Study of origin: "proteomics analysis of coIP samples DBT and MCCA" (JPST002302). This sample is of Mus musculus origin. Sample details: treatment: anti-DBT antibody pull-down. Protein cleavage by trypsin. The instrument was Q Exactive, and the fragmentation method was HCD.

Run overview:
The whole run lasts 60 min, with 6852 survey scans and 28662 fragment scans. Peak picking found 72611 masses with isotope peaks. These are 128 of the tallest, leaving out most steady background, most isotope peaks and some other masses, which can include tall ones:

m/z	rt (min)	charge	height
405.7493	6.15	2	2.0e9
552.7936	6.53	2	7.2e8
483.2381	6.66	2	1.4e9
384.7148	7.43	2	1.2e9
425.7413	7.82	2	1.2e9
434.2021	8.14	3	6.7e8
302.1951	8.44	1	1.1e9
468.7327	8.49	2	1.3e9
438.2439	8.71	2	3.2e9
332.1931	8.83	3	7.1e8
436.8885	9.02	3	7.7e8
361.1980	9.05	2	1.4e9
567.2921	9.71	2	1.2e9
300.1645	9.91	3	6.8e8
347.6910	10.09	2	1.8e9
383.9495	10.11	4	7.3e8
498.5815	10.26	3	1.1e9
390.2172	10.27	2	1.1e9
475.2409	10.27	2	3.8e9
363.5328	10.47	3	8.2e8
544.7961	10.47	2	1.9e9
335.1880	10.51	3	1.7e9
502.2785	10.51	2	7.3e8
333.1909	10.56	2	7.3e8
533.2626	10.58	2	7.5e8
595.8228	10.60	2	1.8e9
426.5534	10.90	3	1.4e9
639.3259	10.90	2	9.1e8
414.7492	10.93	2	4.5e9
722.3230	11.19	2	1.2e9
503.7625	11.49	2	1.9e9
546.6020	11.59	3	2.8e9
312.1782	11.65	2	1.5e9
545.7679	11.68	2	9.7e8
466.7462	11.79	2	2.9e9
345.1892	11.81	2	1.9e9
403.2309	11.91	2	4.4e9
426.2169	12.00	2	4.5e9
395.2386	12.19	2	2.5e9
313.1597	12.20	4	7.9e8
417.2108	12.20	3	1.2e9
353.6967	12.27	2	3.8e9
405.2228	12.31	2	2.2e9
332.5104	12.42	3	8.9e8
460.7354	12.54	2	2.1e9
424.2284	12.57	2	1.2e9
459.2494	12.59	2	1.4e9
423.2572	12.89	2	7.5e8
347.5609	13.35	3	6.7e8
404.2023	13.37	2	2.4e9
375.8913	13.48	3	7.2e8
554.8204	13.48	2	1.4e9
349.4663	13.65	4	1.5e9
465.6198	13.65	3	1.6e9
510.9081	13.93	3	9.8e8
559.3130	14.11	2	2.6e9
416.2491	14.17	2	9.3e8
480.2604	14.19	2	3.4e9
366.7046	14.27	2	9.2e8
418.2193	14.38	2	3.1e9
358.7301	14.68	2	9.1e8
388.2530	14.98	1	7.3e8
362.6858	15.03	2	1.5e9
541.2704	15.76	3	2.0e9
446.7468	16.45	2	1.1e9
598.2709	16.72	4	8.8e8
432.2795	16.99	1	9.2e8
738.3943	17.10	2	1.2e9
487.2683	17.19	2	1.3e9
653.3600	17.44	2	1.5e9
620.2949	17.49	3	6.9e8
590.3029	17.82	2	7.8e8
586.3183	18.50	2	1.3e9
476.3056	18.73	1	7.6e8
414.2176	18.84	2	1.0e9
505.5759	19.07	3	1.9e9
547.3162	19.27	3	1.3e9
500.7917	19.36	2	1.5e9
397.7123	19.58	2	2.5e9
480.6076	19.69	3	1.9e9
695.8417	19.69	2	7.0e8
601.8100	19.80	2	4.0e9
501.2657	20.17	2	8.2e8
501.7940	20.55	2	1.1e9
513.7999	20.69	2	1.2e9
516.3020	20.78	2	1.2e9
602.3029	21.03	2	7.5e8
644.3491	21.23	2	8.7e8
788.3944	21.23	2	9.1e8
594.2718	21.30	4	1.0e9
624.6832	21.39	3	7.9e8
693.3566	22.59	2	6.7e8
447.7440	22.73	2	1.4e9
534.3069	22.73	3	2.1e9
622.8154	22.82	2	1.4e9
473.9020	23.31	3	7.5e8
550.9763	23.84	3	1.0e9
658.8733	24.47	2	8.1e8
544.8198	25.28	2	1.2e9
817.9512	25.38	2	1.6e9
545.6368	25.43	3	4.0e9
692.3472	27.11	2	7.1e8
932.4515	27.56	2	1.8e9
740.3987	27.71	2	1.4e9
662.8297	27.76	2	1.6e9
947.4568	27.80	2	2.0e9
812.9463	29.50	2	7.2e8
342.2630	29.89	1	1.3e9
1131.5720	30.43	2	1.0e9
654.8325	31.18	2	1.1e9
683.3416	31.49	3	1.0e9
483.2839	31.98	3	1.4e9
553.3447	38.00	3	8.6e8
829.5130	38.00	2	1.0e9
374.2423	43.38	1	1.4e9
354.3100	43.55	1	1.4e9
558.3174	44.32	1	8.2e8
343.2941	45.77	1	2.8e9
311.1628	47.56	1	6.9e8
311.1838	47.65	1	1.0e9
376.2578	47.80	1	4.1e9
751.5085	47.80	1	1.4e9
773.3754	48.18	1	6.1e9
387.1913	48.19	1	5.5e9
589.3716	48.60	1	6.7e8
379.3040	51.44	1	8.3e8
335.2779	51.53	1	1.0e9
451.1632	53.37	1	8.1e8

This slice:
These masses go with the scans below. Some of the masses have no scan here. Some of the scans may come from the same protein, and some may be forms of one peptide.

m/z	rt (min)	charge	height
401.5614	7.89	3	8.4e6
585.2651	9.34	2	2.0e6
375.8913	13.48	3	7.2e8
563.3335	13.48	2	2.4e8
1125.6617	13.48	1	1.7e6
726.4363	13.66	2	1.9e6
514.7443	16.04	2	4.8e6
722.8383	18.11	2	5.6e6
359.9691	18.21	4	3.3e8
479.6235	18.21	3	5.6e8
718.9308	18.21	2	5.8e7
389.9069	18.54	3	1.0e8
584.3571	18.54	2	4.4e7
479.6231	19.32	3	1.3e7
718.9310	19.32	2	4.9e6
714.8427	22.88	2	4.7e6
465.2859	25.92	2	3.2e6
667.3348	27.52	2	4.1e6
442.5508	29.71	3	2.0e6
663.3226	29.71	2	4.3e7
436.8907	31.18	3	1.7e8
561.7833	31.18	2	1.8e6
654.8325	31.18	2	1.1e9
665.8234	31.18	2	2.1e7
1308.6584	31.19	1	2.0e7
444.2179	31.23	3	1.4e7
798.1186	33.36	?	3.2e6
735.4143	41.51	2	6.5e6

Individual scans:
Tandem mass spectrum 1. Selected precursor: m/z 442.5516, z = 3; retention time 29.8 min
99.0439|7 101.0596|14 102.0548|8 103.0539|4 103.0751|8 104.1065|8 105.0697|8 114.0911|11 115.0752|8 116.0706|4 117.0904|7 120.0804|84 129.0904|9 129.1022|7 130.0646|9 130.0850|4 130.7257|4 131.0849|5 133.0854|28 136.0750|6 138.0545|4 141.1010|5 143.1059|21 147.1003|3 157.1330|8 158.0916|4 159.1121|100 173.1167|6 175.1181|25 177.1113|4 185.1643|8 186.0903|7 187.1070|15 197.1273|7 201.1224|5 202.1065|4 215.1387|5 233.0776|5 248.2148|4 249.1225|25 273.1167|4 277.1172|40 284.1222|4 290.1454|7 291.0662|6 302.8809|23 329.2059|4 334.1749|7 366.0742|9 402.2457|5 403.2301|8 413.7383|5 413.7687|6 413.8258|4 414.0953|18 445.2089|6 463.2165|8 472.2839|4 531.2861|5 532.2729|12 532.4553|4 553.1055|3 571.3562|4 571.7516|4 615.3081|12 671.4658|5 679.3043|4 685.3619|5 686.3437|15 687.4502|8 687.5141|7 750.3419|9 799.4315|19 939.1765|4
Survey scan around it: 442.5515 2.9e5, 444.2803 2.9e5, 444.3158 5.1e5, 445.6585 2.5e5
Ranked matches:
- SVFEIAM[Oxidation]ELN[Deamidated]R (confidence 99%)
Annotated peaks: 175.1181 y1, 290.1454 y2, 403.2301 y3, 532.2729 y4, 679.3043 y5, 750.3419 y6, 187.1070 b2, 334.1749 b3, 463.2165 b4, 158.0916 y1-NH3, 273.1167 y2-NH3, 615.3081 y5-CH4SO, 686.3437 y6-CH4SO, 799.4315 y7-CH4SO, 445.2089 b4-H2O, 159.1121 a2, 102.0548 immonium E, 120.0804 immonium F

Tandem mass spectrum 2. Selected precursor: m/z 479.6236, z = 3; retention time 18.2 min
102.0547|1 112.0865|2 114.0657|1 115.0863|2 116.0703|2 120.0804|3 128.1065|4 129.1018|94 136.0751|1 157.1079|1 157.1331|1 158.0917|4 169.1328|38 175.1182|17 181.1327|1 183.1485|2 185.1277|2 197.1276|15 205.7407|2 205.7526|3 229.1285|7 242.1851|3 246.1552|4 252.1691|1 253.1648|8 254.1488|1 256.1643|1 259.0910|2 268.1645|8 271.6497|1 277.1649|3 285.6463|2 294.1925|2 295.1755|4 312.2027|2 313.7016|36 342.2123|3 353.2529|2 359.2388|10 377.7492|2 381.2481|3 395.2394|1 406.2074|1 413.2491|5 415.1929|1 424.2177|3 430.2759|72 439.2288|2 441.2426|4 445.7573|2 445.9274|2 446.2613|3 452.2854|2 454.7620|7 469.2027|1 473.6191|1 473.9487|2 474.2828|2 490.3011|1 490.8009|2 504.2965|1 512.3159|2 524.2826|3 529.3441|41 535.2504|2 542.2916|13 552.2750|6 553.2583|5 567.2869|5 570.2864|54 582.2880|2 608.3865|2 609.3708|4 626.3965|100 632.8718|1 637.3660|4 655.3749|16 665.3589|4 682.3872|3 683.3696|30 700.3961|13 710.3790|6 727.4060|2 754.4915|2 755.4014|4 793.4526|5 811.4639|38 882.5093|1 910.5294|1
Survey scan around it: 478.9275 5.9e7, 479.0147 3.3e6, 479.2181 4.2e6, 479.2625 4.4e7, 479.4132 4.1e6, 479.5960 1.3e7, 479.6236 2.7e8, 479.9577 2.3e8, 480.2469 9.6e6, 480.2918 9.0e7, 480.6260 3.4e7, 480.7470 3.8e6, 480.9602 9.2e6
Ranked matches:
- [Acetyl]-LREELKPVALAR (confidence 99%)
Annotated peaks: 175.1182 y1, 246.1552 y2, 359.2388 y3, 430.2759 y4, 529.3441 y5, 626.3965 y6, 313.7016 y6++, 754.4915 y7, 377.7492 y7++, 312.2027 b2, 441.2426 b3, 570.2864 b4, 285.6463 b4++, 683.3696 b5, 811.4639 b6, 454.7620 b7++, 504.2965 b8++, 157.1079 y1-H2O, 158.0917 y1-NH3, 229.1285 y2-NH3, 342.2123 y3-NH3, 512.3159 y5-NH3, 609.3708 y6-NH3, 490.3011 y9-NH3++, 632.8718 y11-NH3++, 294.1925 b2-H2O, 295.1755 b2-NH3, 424.2177 b3-NH3, 552.2750 b4-H2O, 553.2583 b4-NH3, 665.3589 b5-H2O, 793.4526 b6-H2O, 445.7573 b7-H2O++, 128.1065 a1, 413.2491 a3, 542.2916 a4, 655.3749 a5, 473.6191 parent-H2O+++, 473.9487 parent-NH3+++, 157.1331 int. AL-CO, 169.1328 int. PV-CO, 185.1277 int. AL, 197.1276 int. PV, 242.1851 int. LK, 256.1643 int. ALA, 259.0910 int. EE, 268.1645 int. PVA, 381.2481 int. PVAL, 415.1929 int. REE, 452.2854 int. PVALA, 102.0547 immonium E, 112.0865 immonium R-NH3, 474.2828 parent-NH3+++ M+1, 490.8009 y9-NH3++ M+1

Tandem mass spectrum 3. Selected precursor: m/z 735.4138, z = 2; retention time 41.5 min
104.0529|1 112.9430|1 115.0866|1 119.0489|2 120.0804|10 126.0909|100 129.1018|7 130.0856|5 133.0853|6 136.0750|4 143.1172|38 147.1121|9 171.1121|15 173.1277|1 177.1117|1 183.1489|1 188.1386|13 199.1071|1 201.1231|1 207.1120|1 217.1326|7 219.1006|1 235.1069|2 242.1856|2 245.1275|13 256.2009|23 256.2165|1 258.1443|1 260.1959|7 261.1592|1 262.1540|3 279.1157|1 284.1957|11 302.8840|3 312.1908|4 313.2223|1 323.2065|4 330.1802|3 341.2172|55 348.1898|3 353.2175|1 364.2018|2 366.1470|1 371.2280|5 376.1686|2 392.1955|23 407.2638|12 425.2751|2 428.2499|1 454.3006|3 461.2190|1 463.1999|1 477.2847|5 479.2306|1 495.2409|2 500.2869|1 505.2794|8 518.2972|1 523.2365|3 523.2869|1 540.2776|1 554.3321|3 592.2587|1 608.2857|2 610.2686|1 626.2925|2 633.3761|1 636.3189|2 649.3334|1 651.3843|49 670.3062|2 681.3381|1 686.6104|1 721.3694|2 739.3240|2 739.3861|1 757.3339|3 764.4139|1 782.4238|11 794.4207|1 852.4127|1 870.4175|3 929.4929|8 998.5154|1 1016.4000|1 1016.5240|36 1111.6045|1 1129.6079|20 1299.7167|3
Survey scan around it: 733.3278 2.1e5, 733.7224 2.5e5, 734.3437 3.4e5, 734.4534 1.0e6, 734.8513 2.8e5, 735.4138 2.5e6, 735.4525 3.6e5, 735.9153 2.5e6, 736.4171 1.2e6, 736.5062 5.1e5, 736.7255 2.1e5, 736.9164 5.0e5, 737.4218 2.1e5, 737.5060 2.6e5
Ranked matches:
- GIK[Acetyl]LSFMPFFLK (confidence 99%)
Annotated peaks: 147.1121 y1, 260.1959 y2, 407.2638 y3, 554.3321 y4, 651.3843 y5, 782.4238 y6, 929.4929 y7, 1016.5240 y8, 1129.6079 y9, 1299.7167 y10, 171.1121 b2, 341.2172 b3, 454.3006 b4, 129.1018 y1-H2O, 130.0856 y1-NH3, 242.1856 y2-H2O, 998.5154 y8-H2O, 1111.6045 y9-H2O, 323.2065 b3-H2O, 143.1172 a2, 313.2223 a3, 173.1277 int. LS-CO, 201.1231 int. LS, 207.1120 int. SF-CO, 217.1326 int. PF-CO, 235.1069 int. SF, 245.1275 int. PF, 256.2009 int. IK[Acetyl]-CO, 261.1592 int. FL, 279.1157 int. FM, 284.1957 int. IK[Acetyl], 330.1802 int. LSF-H2O, 348.1898 int. LSF, 353.2175 int. K[Acetyl]LS-H2O, 366.1470 int. SFM, 371.2280 int. K[Acetyl]LS, 376.1686 int. FMP, 392.1955 int. PFF, 463.1999 int. SFMP, 479.2306 int. LSFM, 505.2794 int. PFFL, 518.2972 int. K[Acetyl]LSF, 523.2365 int. FMPF, 104.0529 immonium M, 120.0804 immonium F, 126.0909 immonium K(ac)-NH3

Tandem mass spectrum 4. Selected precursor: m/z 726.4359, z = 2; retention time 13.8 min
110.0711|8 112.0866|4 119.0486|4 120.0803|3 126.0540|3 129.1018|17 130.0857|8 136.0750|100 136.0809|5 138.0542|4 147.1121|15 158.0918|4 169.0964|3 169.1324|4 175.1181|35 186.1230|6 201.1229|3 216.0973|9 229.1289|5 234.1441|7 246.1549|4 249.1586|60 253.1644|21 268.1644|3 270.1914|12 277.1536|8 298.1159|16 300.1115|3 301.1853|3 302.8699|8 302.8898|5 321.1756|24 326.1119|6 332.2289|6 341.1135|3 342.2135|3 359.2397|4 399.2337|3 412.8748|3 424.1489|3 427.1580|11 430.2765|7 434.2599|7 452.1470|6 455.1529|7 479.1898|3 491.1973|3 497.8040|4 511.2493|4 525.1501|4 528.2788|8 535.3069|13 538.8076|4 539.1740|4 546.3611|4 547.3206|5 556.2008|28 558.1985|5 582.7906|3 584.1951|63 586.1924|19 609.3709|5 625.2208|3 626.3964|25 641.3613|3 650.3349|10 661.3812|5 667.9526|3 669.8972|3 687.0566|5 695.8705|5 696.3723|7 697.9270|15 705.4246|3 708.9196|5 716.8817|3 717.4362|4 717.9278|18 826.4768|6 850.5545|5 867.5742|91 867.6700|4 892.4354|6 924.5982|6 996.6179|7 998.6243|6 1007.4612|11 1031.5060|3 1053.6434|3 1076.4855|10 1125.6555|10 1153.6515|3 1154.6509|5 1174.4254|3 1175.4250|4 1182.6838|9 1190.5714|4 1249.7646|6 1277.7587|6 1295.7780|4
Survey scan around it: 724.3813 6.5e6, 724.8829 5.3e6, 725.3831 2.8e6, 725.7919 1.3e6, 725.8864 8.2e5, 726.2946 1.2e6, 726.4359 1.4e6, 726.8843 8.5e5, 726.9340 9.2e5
Against scan 2, this peptide measures about 15.01 Da heavier. Shared peaks include scan 2's y1, y2, y3, y4 and y6. Shifted by that mass: scan 2's b6 to 826.4768.
Ranked matches:
- LREELK[Carbamidomethyl]PVALAR (confidence 90%)
Annotated peaks: 175.1181 y1, 246.1549 y2, 359.2397 y3, 430.2765 y4, 626.3964 y6, 924.5982 y8, 1053.6434 y9, 1182.6838 y10, 669.8972 y11++, 270.1914 b2, 399.2337 b3, 528.2788 b4, 641.3613 b5, 826.4768 b6, 547.3206 b9++, 1277.7587 b11, 158.0918 y1-NH3, 229.1289 y2-NH3, 342.2135 y3-NH3, 609.3709 y6-NH3, 661.3812 y11-NH3++, 253.1644 b2-NH3, 511.2493 b4-NH3, 538.8076 b9-NH3++, 1249.7646 a11, 717.4362 parent-H2O++, 717.9278 parent-NH3++, 268.1644 int. PVA, 112.0866 immonium R-NH3

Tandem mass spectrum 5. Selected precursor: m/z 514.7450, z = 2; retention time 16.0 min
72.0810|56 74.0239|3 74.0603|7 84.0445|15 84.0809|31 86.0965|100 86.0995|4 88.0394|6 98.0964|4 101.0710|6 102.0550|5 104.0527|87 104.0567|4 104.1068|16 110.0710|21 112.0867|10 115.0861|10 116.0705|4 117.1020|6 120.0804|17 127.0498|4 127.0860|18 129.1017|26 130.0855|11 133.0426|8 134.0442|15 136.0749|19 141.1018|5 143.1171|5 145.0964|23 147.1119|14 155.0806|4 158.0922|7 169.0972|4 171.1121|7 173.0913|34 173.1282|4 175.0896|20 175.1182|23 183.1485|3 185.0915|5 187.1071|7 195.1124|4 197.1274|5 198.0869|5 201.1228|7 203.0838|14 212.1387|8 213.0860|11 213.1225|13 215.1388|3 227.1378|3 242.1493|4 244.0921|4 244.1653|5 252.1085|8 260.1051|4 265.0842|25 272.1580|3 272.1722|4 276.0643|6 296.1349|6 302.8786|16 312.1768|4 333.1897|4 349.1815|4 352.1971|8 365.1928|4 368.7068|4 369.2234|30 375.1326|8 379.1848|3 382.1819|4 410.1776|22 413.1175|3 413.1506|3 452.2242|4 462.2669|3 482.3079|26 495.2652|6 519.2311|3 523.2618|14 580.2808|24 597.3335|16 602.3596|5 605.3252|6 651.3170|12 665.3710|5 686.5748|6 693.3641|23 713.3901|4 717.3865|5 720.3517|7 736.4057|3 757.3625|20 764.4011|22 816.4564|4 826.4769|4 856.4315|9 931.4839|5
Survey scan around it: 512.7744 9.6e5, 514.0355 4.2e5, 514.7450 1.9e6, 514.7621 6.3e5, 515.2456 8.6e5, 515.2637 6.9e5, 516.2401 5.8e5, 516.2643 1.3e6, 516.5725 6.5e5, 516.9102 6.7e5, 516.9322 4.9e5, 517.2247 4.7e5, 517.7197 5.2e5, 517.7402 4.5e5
Ranked matches:
- ASHNIGIAMD (confidence 99%)
Annotated peaks: 134.0442 y1, 265.0842 y2, 296.1349 b3, 410.1776 b4, 523.2618 b5, 580.2808 b6, 693.3641 b7, 764.4011 b8, 382.1819 a4, 495.2652 a5, 665.3710 a7, 736.4057 a8, 242.1493 int. GIA, 365.1928 int. HNI, 452.2242 int. SHNI, 86.0965 immonium L/I, 88.0394 immonium D, 104.0527 immonium M, 110.0710 immonium H

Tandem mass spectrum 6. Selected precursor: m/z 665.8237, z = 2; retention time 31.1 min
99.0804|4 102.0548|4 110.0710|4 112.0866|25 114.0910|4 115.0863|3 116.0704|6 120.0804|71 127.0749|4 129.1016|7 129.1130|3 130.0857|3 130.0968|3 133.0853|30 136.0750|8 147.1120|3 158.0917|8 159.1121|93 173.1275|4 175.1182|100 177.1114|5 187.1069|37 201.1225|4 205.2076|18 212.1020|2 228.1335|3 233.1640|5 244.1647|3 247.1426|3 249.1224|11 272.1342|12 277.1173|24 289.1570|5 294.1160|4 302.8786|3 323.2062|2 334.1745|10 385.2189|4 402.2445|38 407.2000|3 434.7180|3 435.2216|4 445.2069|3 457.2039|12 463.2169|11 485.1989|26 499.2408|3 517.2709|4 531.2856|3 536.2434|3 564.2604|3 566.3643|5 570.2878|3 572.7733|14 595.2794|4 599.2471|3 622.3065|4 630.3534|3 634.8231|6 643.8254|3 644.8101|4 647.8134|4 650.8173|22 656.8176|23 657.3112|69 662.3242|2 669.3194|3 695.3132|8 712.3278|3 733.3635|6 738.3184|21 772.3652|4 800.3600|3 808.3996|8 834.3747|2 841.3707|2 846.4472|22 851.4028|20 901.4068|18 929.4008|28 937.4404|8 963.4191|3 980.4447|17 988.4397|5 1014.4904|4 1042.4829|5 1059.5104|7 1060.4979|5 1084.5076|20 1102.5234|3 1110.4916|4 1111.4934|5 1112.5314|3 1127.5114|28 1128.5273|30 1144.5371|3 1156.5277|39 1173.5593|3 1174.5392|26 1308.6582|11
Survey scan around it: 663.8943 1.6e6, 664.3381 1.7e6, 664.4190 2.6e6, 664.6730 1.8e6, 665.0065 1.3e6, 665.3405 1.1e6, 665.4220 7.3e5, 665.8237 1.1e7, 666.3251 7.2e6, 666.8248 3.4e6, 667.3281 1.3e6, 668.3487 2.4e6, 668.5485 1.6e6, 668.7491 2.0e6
Relative to scan 1, this peptide measures about 5.00 Da heavier. Recurring here: that scan's b2, b3 and y1.
Ranked matches:
- SVFEIAMELNR with a sodium ion in place of a proton (+21.982 Da); the site is not settled (confidence 90%)
Annotated peaks: 175.1182 y1, 289.1570 y2, 402.2445 y3, 531.2856 y4, 662.3242 y5, 733.3635 y6, 846.4472 y7, 499.2408 y8++, 1144.5371 y9, 572.7733 y9++, 622.3065 y10++, 187.1069 b2, 334.1745 b3, 485.1989 b4, 669.3194 b6, 800.3600 b7, 929.4008 b8, 1042.4829 b9, 1156.5277 b10, 158.0917 y1-NH3, 272.1342 y2-NH3, 385.2189 y3-NH3, 980.4447 y8-NH3, 1127.5114 y9-NH3, 564.2604 y9-NH3++, 159.1121 a2, 457.2039 a4, 772.3652 a7, 901.4068 a8, 1014.4904 a9, 1128.5273 a10, 656.8176 parent-H2O++, 657.3112 parent-NH3++, 228.1335 int. LN, 247.1426 int. VF, 445.2069 int. IAME, 102.0548 immonium E, 112.0866 immonium R-NH3, 120.0804 immonium F, 129.1130 immonium R

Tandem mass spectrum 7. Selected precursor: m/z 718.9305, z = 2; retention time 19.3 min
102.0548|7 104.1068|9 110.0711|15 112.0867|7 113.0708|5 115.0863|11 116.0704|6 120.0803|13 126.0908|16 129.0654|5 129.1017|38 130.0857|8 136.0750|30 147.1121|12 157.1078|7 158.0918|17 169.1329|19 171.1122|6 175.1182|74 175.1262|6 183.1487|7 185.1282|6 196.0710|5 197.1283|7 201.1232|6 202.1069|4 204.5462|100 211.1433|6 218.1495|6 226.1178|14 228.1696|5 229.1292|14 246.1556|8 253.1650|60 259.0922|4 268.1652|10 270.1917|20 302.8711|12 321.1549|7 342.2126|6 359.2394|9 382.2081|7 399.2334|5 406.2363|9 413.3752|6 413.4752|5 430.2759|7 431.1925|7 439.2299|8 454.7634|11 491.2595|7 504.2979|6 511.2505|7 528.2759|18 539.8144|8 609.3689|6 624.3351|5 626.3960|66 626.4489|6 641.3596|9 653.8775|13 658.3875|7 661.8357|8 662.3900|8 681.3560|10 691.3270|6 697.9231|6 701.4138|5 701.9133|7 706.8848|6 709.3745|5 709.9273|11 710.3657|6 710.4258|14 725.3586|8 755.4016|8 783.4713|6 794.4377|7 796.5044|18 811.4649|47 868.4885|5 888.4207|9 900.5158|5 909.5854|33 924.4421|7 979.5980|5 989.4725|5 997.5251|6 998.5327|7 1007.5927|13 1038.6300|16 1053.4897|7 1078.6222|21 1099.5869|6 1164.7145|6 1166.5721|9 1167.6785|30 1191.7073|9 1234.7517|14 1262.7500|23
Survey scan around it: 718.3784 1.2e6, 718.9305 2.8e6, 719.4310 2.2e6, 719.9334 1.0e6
The same neutral mass as scan 2, at another charge. A modification may sit on another residue here, which would move the fragments between the two sites. Recurring here: that scan's b6, b7++, b8++, y1, y2, y3, y4 and y6.
Ranked matches:
- LREELK[Acetyl]PVALAR (confidence 99%)
Annotated peaks: 175.1182 y1, 246.1556 y2, 359.2394 y3, 430.2759 y4, 626.3960 y6, 796.5044 y7, 909.5854 y8, 1038.6300 y9, 1167.6785 y10, 662.3900 y11++, 270.1917 b2, 399.2334 b3, 528.2759 b4, 641.3596 b5, 811.4649 b6, 406.2363 b6++, 454.7634 b7++, 1007.5927 b8, 504.2979 b8++, 1078.6222 b9, 539.8144 b9++, 1191.7073 b10, 1262.7500 b11, 157.1078 y1-H2O, 158.0918 y1-NH3, 229.1292 y2-NH3, 342.2126 y3-NH3, 609.3689 y6-NH3, 653.8775 y11-NH3++, 253.1650 b2-NH3, 382.2081 b3-NH3, 511.2505 b4-NH3, 624.3351 b5-NH3, 794.4377 b6-NH3, 783.4713 a6, 979.5980 a8, 1234.7517 a11, 709.9273 parent-H2O++, 169.1329 int. PV-CO, 171.1122 int. VA, 185.1282 int. AL, 197.1283 int. PV, 259.0922 int. EE, 268.1652 int. K[Acetyl]P, 102.0548 immonium E, 112.0867 immonium R-NH3, 126.0908 immonium K(ac)-NH3, 710.4258 parent-H2O++ M+1

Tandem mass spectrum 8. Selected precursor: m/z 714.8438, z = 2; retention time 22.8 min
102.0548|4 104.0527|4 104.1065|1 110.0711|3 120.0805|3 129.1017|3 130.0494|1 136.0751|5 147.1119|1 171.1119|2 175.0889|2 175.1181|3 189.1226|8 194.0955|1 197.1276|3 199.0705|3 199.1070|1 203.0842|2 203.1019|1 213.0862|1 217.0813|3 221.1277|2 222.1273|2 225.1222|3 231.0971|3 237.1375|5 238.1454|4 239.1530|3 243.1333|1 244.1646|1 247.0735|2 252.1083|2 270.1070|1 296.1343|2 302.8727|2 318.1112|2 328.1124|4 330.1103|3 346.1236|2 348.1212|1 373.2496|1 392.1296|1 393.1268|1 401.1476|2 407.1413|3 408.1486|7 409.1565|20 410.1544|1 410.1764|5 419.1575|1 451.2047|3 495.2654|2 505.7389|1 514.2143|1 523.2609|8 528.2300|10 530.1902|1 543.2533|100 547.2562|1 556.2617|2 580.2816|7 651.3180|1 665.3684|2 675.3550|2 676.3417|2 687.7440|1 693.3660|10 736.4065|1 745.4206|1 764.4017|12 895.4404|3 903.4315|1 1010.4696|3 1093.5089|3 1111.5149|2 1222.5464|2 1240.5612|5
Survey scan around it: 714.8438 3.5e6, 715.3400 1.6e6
Relative to scan 5, this peptide measures about 400.20 Da heavier. The peaks in common include scan 5's b3, b4, b5, b6, b7 and b8.
Ranked matches:
- ASHNIGIAMDTELG (confidence 99%)
Annotated peaks: 189.1226 y2, 296.1343 b3, 410.1764 b4, 523.2609 b5, 580.2816 b6, 693.3660 b7, 764.4017 b8, 895.4404 b9, 1010.4696 b10, 505.7389 b10++, 1111.5149 b11, 556.2617 b11++, 1240.5612 b12, 171.1119 y2-H2O, 675.3550 b7-H2O, 676.3417 b7-NH3, 1093.5089 b11-H2O, 547.2562 b11-H2O++, 1222.5464 b12-H2O, 495.2654 a5, 665.3684 a7, 736.4065 a8, 318.1112 int. AMD, 328.1124 int. DTE-H2O, 330.1103 int. MDT-H2O, 346.1236 int. DTE, 348.1212 int. MDT, 419.1575 int. AMDT, 102.0548 immonium E, 104.0527 immonium M, 110.0711 immonium H

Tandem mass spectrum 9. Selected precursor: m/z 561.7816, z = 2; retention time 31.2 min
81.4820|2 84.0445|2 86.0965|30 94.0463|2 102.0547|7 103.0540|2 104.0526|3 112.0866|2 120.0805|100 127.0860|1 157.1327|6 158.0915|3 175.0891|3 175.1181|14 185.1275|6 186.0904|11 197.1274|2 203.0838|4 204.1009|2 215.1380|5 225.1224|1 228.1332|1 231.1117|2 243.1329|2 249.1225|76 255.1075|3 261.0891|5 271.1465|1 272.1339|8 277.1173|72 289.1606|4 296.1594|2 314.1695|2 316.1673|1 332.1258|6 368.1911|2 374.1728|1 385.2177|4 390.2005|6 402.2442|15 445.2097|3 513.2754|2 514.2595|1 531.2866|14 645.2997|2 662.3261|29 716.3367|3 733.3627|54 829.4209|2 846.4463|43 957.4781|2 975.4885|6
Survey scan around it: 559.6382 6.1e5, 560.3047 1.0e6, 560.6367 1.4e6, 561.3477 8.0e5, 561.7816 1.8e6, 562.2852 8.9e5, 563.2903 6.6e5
Compared with scan 6, the neutral mass is about 208.08 Da lighter. The two peak together, so the shorter may have broken off the longer in the ion source. Recurring here: scan 6's y1, y2, y3, y4, y5, y6 and y7. Shifted by that mass: scan 6's b4 to 277.1173 (b2 here).
Ranked matches:
- FEIAMELNR (confidence 99%)
Annotated peaks: 175.1181 y1, 289.1606 y2, 402.2442 y3, 531.2866 y4, 662.3261 y5, 733.3627 y6, 846.4463 y7, 975.4885 y8, 277.1173 b2, 390.2005 b3, 158.0915 y1-NH3, 272.1339 y2-NH3, 385.2177 y3-NH3, 513.2754 y4-H2O, 514.2595 y4-NH3, 645.2997 y5-NH3, 716.3367 y6-NH3, 829.4209 y7-NH3, 957.4781 y8-H2O, 249.1225 a2, 157.1327 int. IA-CO, 175.0891 int. AM-CO, 185.1275 int. IA, 203.0838 int. AM, 215.1380 int. EI-CO, 225.1224 int. EI-H2O, 228.1332 int. LN, 243.1329 int. EI, 261.0891 int. ME, 296.1594 int. EIA-H2O, 314.1695 int. EIA, 316.1673 int. IAM, 332.1258 int. AME, 374.1728 int. MEL, 445.2097 int. EIAM, 84.0445 immonium E-H2O, 86.0965 immonium L/I, 102.0547 immonium E, 104.0526 immonium M, 112.0866 immonium R-NH3, 120.0805 immonium F

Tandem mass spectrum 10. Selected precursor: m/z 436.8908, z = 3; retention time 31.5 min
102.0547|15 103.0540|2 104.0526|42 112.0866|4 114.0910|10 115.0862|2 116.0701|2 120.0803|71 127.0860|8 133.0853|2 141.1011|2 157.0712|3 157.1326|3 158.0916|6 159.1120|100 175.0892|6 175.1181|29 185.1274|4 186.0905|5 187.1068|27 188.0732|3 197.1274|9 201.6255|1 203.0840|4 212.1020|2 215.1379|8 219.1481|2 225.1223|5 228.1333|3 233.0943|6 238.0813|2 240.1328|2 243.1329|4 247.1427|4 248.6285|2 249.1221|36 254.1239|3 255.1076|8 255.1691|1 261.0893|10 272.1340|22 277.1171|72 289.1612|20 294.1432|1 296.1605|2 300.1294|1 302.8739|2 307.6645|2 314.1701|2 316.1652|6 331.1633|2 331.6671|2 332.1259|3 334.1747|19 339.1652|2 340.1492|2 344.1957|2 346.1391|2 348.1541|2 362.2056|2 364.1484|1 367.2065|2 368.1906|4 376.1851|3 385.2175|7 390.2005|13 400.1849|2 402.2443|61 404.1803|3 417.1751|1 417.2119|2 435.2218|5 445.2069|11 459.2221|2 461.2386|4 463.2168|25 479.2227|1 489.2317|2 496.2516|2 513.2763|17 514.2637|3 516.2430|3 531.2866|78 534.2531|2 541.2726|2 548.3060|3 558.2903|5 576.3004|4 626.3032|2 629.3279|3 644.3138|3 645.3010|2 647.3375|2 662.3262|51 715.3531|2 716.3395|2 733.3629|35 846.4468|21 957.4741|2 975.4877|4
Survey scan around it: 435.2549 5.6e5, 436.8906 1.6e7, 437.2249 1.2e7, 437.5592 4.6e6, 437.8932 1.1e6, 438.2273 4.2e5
Relative to scan 6, this peptide measures about 21.98 Da lighter. Shared peaks include that scan's b3, y1, y2, y3, y4, y5, y6 and y7. Moved by the same mass: that scan's b4 to 463.2168, b6 to 647.3375.
Ranked matches:
- SVFEIAMELNR (confidence 99%)
Annotated peaks: 175.1181 y1, 289.1612 y2, 402.2443 y3, 201.6255 y3++, 531.2866 y4, 662.3262 y5, 331.6671 y5++, 733.3629 y6, 846.4468 y7, 975.4877 y8, 187.1068 b2, 334.1747 b3, 463.2168 b4, 576.3004 b5, 647.3375 b6, 158.0916 y1-NH3, 272.1340 y2-NH3, 385.2175 y3-NH3, 513.2763 y4-H2O, 514.2637 y4-NH3, 644.3138 y5-H2O, 645.3010 y5-NH3, 715.3531 y6-H2O, 716.3395 y6-NH3, 957.4741 y8-H2O, 316.1652 b3-H2O, 445.2069 b4-H2O, 558.2903 b5-H2O, 629.3279 b6-H2O, 159.1120 a2, 435.2218 a4, 548.3060 a5, 157.1326 int. IA-CO, 175.0892 int. AM-CO, 185.1274 int. IA, 203.0840 int. AM, 215.1379 int. EI-CO, 219.1481 int. VF-CO, 225.1223 int. EI-H2O, 228.1333 int. LN, 233.0943 int. ME-CO, 243.1329 int. EI, 247.1427 int. VF, 249.1221 int. FE-CO, 261.0893 int. ME, 277.1171 int. FE, 296.1605 int. EIA-H2O, 314.1701 int. EIA, 332.1259 int. AME, 376.1851 int. VFE, 390.2005 int. FEI, 461.2386 int. FEIA, 102.0547 immonium E, 104.0526 immonium M, 112.0866 immonium R-NH3, 120.0803 immonium F

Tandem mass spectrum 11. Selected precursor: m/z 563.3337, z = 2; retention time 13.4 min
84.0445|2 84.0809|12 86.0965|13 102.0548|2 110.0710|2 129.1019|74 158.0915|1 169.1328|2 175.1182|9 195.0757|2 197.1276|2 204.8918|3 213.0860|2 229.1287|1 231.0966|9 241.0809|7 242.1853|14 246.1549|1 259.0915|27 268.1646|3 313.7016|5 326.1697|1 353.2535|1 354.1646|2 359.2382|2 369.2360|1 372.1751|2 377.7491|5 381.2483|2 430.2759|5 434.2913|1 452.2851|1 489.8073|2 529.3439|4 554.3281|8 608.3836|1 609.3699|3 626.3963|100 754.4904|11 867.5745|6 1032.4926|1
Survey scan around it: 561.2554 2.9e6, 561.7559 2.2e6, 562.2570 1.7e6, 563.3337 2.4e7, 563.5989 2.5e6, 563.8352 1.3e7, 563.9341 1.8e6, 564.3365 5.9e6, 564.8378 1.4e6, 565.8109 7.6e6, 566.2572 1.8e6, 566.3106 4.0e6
Relative to scan 4, the neutral mass is about 326.20 Da lighter. Shared peaks include that scan's y1, y2, y3, y4 and y6.
Ranked matches:
- EELKPVALAR (confidence 99%)
Annotated peaks: 175.1182 y1, 246.1549 y2, 359.2382 y3, 430.2759 y4, 529.3439 y5, 626.3963 y6, 313.7016 y6++, 754.4904 y7, 377.7491 y7++, 867.5745 y8, 434.2913 y8++, 259.0915 b2, 372.1751 b3, 158.0915 y1-NH3, 229.1287 y2-NH3, 609.3699 y6-NH3, 369.2360 y7-NH3++, 489.8073 y9-H2O++, 241.0809 b2-H2O, 354.1646 b3-H2O, 102.0548 a1, 231.0966 a2, 554.3281 parent-H2O++, 169.1328 int. PV-CO, 197.1276 int. PV, 242.1853 int. LK, 268.1646 int. PVA, 381.2483 int. PVAL, 452.2851 int. PVALA, 84.0445 immonium E-H2O, 84.0809 immonium K-NH3, 86.0965 immonium L/I

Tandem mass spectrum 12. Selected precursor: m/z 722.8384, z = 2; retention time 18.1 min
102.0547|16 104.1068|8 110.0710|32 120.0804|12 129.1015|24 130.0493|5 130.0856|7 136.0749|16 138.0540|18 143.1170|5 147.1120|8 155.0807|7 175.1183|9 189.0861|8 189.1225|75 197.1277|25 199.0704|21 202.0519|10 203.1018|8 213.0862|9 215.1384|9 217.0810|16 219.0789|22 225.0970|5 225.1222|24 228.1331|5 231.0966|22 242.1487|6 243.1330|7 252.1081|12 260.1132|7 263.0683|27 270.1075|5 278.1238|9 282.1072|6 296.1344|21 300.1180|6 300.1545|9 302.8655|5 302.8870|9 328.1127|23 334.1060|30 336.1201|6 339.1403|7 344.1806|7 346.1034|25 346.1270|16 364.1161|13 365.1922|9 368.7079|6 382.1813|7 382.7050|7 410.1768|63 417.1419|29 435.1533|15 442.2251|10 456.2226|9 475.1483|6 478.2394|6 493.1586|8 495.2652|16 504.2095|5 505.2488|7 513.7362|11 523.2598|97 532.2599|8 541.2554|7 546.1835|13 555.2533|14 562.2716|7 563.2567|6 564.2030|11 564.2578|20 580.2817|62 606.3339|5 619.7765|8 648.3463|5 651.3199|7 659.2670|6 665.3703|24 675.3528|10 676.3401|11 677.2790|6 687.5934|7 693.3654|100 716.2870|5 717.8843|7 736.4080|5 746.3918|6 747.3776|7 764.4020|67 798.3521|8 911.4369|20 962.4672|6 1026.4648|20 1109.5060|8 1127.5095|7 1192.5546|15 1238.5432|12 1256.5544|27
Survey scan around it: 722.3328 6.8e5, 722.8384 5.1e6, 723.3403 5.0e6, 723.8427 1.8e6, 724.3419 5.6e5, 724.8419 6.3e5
Relative to scan 8, the neutral mass is about 15.99 Da heavier. Recurring here: that scan's b3, b4, b5, b6, b7, b8 and y2. Moved by the same mass, divided by the ion's charge: scan 8's b9 to 911.4369, b10 to 1026.4648, b10++ to 513.7362, b11 to 1127.5095, b11++ to 564.2578.
Ranked matches:
- ASHNIGIAM[Oxidation]DTELG (confidence 99%)
Annotated peaks: 189.1225 y2, 296.1344 b3, 410.1768 b4, 523.2598 b5, 580.2817 b6, 693.3654 b7, 764.4020 b8, 382.7050 b8++, 911.4369 b9, 456.2226 b9++, 1026.4648 b10, 513.7362 b10++, 1127.5095 b11, 564.2578 b11++, 1256.5544 b12, 300.1545 y3-H2O, 278.1238 b3-H2O, 505.2488 b5-H2O, 562.2716 b6-H2O, 563.2567 b6-NH3, 675.3528 b7-H2O, 676.3401 b7-NH3, 746.3918 b8-H2O, 747.3776 b8-NH3, 962.4672 b10-CH4SO, 1109.5060 b11-H2O, 555.2533 b11-H2O++, 1192.5546 b12-CH4SO, 1238.5432 b12-H2O, 619.7765 b12-H2O++, 382.1813 a4, 495.2652 a5, 665.3703 a7, 736.4080 a8, 189.0861 int. DT-CO, 199.0704 int. DT-H2O, 203.1018 int. TE-CO, 213.0862 int. TE-H2O, 215.1384 int. EL-CO, 217.0810 int. DT, 219.0789 int. AM[Oxidation], 225.0970 int. SH, 225.1222 int. EL-H2O, 228.1331 int. NI, 231.0966 int. TE, 242.1487 int. GIA, 243.1330 int. EL, 252.1081 int. HN, 263.0683 int. M[Oxidation]D, 334.1060 int. AM[Oxidation]D, 339.1403 int. SHN, 344.1806 int. TEL, 346.1034 int. M[Oxidation]DT-H2O, 364.1161 int. M[Oxidation]DT, 365.1922 int. HNI, 435.1533 int. AM[Oxidation]DT, 493.1586 int. M[Oxidation]DTE, 102.0547 immonium E, 110.0710 immonium H

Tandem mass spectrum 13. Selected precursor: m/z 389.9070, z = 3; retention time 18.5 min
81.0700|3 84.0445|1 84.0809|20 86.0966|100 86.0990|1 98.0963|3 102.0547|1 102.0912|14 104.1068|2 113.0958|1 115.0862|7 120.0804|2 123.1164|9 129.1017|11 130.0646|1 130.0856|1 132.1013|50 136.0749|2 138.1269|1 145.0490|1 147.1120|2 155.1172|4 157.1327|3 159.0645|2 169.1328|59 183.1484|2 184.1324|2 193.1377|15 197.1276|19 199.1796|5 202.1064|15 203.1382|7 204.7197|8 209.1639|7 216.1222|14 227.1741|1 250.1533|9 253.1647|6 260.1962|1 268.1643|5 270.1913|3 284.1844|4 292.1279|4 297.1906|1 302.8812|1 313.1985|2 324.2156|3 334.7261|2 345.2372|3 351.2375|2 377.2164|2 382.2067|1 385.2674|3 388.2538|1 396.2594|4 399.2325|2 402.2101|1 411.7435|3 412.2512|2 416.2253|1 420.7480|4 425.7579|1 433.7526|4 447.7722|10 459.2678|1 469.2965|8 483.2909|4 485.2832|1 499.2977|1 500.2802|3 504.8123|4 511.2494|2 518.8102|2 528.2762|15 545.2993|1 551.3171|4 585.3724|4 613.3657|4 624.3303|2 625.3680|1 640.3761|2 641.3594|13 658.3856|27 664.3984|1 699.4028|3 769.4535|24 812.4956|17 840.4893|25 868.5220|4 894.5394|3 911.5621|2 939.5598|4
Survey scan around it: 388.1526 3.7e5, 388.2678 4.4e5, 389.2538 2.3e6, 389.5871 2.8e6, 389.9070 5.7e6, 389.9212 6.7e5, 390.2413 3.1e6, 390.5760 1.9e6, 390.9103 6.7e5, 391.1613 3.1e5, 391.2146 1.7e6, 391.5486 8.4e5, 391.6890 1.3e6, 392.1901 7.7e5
Compared with scan 4, the neutral mass is about 284.16 Da lighter. Recurring here: that scan's b2, b3, b4 and b5.
Ranked matches:
- LREELKPVAL (confidence 99%)
Annotated peaks: 132.1013 y1, 203.1382 y2, 270.1913 b2, 399.2325 b3, 528.2762 b4, 641.3594 b5, 769.4535 b6, 433.7526 b7++, 483.2909 b8++, 518.8102 b9++, 253.1647 b2-NH3, 382.2067 b3-NH3, 511.2494 b4-NH3, 624.3303 b5-NH3, 500.2802 a4, 613.3657 a5, 268.1643 int. PVA, 396.2594 int. KPVA, 84.0445 immonium E-H2O, 84.0809 immonium K-NH3, 86.0966 immonium L/I, 102.0547 immonium E

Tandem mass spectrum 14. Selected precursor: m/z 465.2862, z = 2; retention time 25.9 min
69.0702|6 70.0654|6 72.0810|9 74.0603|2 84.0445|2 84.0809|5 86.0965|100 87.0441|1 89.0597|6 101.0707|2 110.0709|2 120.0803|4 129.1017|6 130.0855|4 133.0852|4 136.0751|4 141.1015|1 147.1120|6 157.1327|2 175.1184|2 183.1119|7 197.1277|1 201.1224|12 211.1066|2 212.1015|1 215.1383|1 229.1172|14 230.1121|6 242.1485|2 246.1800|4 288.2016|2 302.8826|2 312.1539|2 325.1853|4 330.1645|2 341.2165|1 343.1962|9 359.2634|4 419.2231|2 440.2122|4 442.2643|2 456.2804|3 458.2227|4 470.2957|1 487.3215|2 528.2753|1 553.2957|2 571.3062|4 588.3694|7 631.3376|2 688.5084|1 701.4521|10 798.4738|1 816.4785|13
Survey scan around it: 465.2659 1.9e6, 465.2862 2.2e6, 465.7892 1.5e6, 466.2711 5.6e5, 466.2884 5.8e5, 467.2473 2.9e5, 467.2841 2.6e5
Ranked matches:
- IDLTQLVK (confidence 99%)
Annotated peaks: 147.1120 y1, 246.1800 y2, 359.2634 y3, 487.3215 y4, 588.3694 y5, 701.4521 y6, 816.4785 y7, 229.1172 b2, 571.3062 b5, 129.1017 y1-H2O, 130.0855 y1-NH3, 470.2957 y4-NH3, 798.4738 y7-H2O, 211.1066 b2-H2O, 553.2957 b5-H2O, 201.1224 a2, 456.2804 parent-H2O++, 197.1277 int. LT-H2O, 212.1015 int. TQ-H2O, 215.1383 int. LT, 230.1121 int. TQ, 242.1485 int. QL, 312.1539 int. DLT-H2O, 325.1853 int. LTQ-H2O, 330.1645 int. DLT, 341.2165 int. QLV, 343.1962 int. LTQ, 442.2643 int. TQLV, 458.2227 int. DLTQ, 72.0810 immonium V, 74.0603 immonium T, 84.0445 immonium Q-NH3, 84.0809 immonium K-NH3, 86.0965 immonium L/I, 101.0707 immonium Q

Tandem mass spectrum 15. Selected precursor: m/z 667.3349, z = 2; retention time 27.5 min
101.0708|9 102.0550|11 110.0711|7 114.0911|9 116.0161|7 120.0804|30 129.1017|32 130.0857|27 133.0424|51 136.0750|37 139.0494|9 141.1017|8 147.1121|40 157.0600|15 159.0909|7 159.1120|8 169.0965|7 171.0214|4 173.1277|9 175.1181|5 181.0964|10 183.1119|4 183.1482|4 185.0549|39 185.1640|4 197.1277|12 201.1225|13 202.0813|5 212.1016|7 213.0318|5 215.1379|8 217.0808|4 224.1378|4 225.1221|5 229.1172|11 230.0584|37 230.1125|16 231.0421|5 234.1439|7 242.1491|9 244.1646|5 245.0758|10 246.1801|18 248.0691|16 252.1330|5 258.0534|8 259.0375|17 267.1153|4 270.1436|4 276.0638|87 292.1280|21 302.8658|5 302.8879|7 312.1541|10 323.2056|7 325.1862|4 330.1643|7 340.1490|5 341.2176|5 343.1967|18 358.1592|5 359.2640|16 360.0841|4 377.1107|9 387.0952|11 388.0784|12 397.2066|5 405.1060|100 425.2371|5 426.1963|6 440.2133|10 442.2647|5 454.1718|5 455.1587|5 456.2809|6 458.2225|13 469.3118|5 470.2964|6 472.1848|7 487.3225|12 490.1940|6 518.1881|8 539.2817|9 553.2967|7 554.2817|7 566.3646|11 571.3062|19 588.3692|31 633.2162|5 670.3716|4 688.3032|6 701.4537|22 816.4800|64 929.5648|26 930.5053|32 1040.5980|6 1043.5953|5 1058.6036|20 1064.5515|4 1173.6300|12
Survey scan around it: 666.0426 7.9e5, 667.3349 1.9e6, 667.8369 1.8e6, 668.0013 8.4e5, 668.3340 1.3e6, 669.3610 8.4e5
Compared with scan 14, this peptide measures about 404.10 Da heavier. Recurring here: scan 14's y1, y2, y3, y4, y5, y6 and y7. Moved by the same mass: scan 14's b2 to 633.2162 (b5 here).
Ranked matches:
- C[Carbamidomethyl]DEIDLTQLVK (confidence 99%)
Annotated peaks: 147.1121 y1, 246.1801 y2, 359.2640 y3, 487.3225 y4, 588.3692 y5, 701.4537 y6, 816.4800 y7, 929.5648 y8, 1058.6036 y9, 1173.6300 y10, 276.0638 b2, 405.1060 b3, 518.1881 b4, 633.2162 b5, 129.1017 y1-H2O, 130.0857 y1-NH3, 469.3118 y4-H2O, 470.2964 y4-NH3, 456.2809 y8-H2O++, 1040.5980 y9-H2O, 258.0534 b2-H2O, 387.0952 b3-H2O, 133.0424 a1, 248.0691 a2, 377.1107 a3, 490.1940 a4, 197.1277 int. LT-H2O, 201.1225 int. ID-CO, 212.1016 int. TQ-H2O, 215.1379 int. LT, 217.0808 int. DE-CO, 229.1172 int. ID, 230.1125 int. TQ, 242.1491 int. QL, 245.0758 int. DE, 312.1541 int. DLT-H2O, 325.1862 int. LTQ-H2O, 330.1643 int. DLT, 340.1490 int. DEI-H2O, 341.2176 int. QLV, 343.1967 int. LTQ, 358.1592 int. DEI, 442.2647 int. TQLV, 458.2225 int. DLTQ, 101.0708 immonium Q, 102.0550 immonium E

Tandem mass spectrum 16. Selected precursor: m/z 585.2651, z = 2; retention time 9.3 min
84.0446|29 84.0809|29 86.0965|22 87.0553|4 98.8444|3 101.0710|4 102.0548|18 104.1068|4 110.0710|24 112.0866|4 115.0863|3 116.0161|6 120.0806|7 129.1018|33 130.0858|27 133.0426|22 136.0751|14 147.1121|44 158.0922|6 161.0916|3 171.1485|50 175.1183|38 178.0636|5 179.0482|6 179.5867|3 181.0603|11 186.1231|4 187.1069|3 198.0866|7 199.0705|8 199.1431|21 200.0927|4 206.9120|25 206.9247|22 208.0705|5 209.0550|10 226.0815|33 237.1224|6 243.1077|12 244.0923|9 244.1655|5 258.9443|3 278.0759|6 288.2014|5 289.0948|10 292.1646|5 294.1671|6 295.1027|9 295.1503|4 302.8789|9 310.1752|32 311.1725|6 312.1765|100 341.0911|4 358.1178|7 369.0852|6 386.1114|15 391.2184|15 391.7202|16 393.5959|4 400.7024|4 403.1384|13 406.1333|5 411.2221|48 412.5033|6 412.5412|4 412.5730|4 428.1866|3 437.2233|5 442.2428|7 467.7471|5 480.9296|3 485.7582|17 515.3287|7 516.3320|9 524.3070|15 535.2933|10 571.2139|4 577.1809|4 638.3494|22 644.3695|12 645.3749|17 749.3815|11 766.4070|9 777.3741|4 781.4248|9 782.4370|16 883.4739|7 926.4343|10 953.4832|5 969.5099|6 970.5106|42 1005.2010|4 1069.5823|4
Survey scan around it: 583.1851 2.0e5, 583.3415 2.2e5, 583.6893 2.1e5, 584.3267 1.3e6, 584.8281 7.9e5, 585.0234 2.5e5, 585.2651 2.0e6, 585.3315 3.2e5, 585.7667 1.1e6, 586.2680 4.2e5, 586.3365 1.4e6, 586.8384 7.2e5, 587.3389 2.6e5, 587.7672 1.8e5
Ranked matches:
- ENC[Carbamidomethyl]QNITYK (confidence 99%)
Annotated peaks: 147.1121 y1, 310.1752 y2, 411.2221 y3, 524.3070 y4, 638.3494 y5, 766.4070 y6, 926.4343 y7, 244.0923 b2, 129.1018 y1-H2O, 130.0858 y1-NH3, 292.1646 y2-H2O, 749.3815 y6-NH3, 226.0815 b2-H2O, 386.1114 b3-H2O, 102.0548 a1, 403.1384 int. NC[Carbamidomethyl]Q, 84.0446 immonium E-H2O, 84.0809 immonium K-NH3, 86.0965 immonium L/I, 87.0553 immonium N, 101.0710 immonium Q, 133.0426 immonium C(cam), 136.0751 immonium Y

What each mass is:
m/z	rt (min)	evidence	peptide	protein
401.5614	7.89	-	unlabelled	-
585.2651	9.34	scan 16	ENC[Carbamidomethyl]QNITYK	Dbt
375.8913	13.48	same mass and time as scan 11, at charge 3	EELKPVALAR	Dbt
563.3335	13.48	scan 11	EELKPVALAR	Dbt
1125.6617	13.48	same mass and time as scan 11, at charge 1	EELKPVALAR	Dbt
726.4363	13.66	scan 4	LREELK[Carbamidomethyl]PVALAR	Dbt
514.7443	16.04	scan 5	ASHNIGIAMD	Dbt
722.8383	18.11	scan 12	ASHNIGIAM[Oxidation]DTELG	Dbt
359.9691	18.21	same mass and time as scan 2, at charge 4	[Acetyl]-LREELKPVALAR	Dbt
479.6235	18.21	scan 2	[Acetyl]-LREELKPVALAR	Dbt
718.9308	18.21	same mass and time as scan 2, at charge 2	[Acetyl]-LREELKPVALAR	Dbt
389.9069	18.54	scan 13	LREELKPVAL	Dbt
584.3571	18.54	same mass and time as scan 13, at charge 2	LREELKPVAL	Dbt
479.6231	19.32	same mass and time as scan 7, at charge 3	LREELK[Acetyl]PVALAR	Dbt
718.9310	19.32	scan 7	LREELK[Acetyl]PVALAR	Dbt
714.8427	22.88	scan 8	ASHNIGIAMDTELG	Dbt
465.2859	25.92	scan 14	IDLTQLVK	Dbt
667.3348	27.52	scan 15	C[Carbamidomethyl]DEIDLTQLVK	Dbt
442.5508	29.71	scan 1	SVFEIAM[Oxidation]ELN[Deamidated]R	Dbt
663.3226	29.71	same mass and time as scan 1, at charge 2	SVFEIAM[Oxidation]ELN[Deamidated]R	Dbt
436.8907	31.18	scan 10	SVFEIAMELNR	Dbt
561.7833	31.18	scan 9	FEIAMELNR	Dbt
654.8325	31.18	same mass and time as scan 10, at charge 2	SVFEIAMELNR	Dbt
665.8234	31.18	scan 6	SVFEIAMELNR with a sodium ion in place of a proton (+21.982 Da); the site is not settled	Dbt
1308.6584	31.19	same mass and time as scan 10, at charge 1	SVFEIAMELNR	Dbt
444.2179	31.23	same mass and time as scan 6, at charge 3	SVFEIAMELNR with a sodium ion in place of a proton (+21.982 Da) (unlocalised)	Dbt
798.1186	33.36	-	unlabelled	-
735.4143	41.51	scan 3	GIK[Acetyl]LSFMPFFLK	Dbt

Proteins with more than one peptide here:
- Scans 1, 2, 3, 4, 5, 6, 7, 8, 9, 10, 11, 12, 13, 14, 15 and 16: 11 peptides of Lipoamide acyltransferase component of branched-chain alpha-keto acid dehydrogenase complex, mitochondrial (Dbt, P53395). These scans cover residues 279-313, 331-353 and 366-376 of its 482 residues.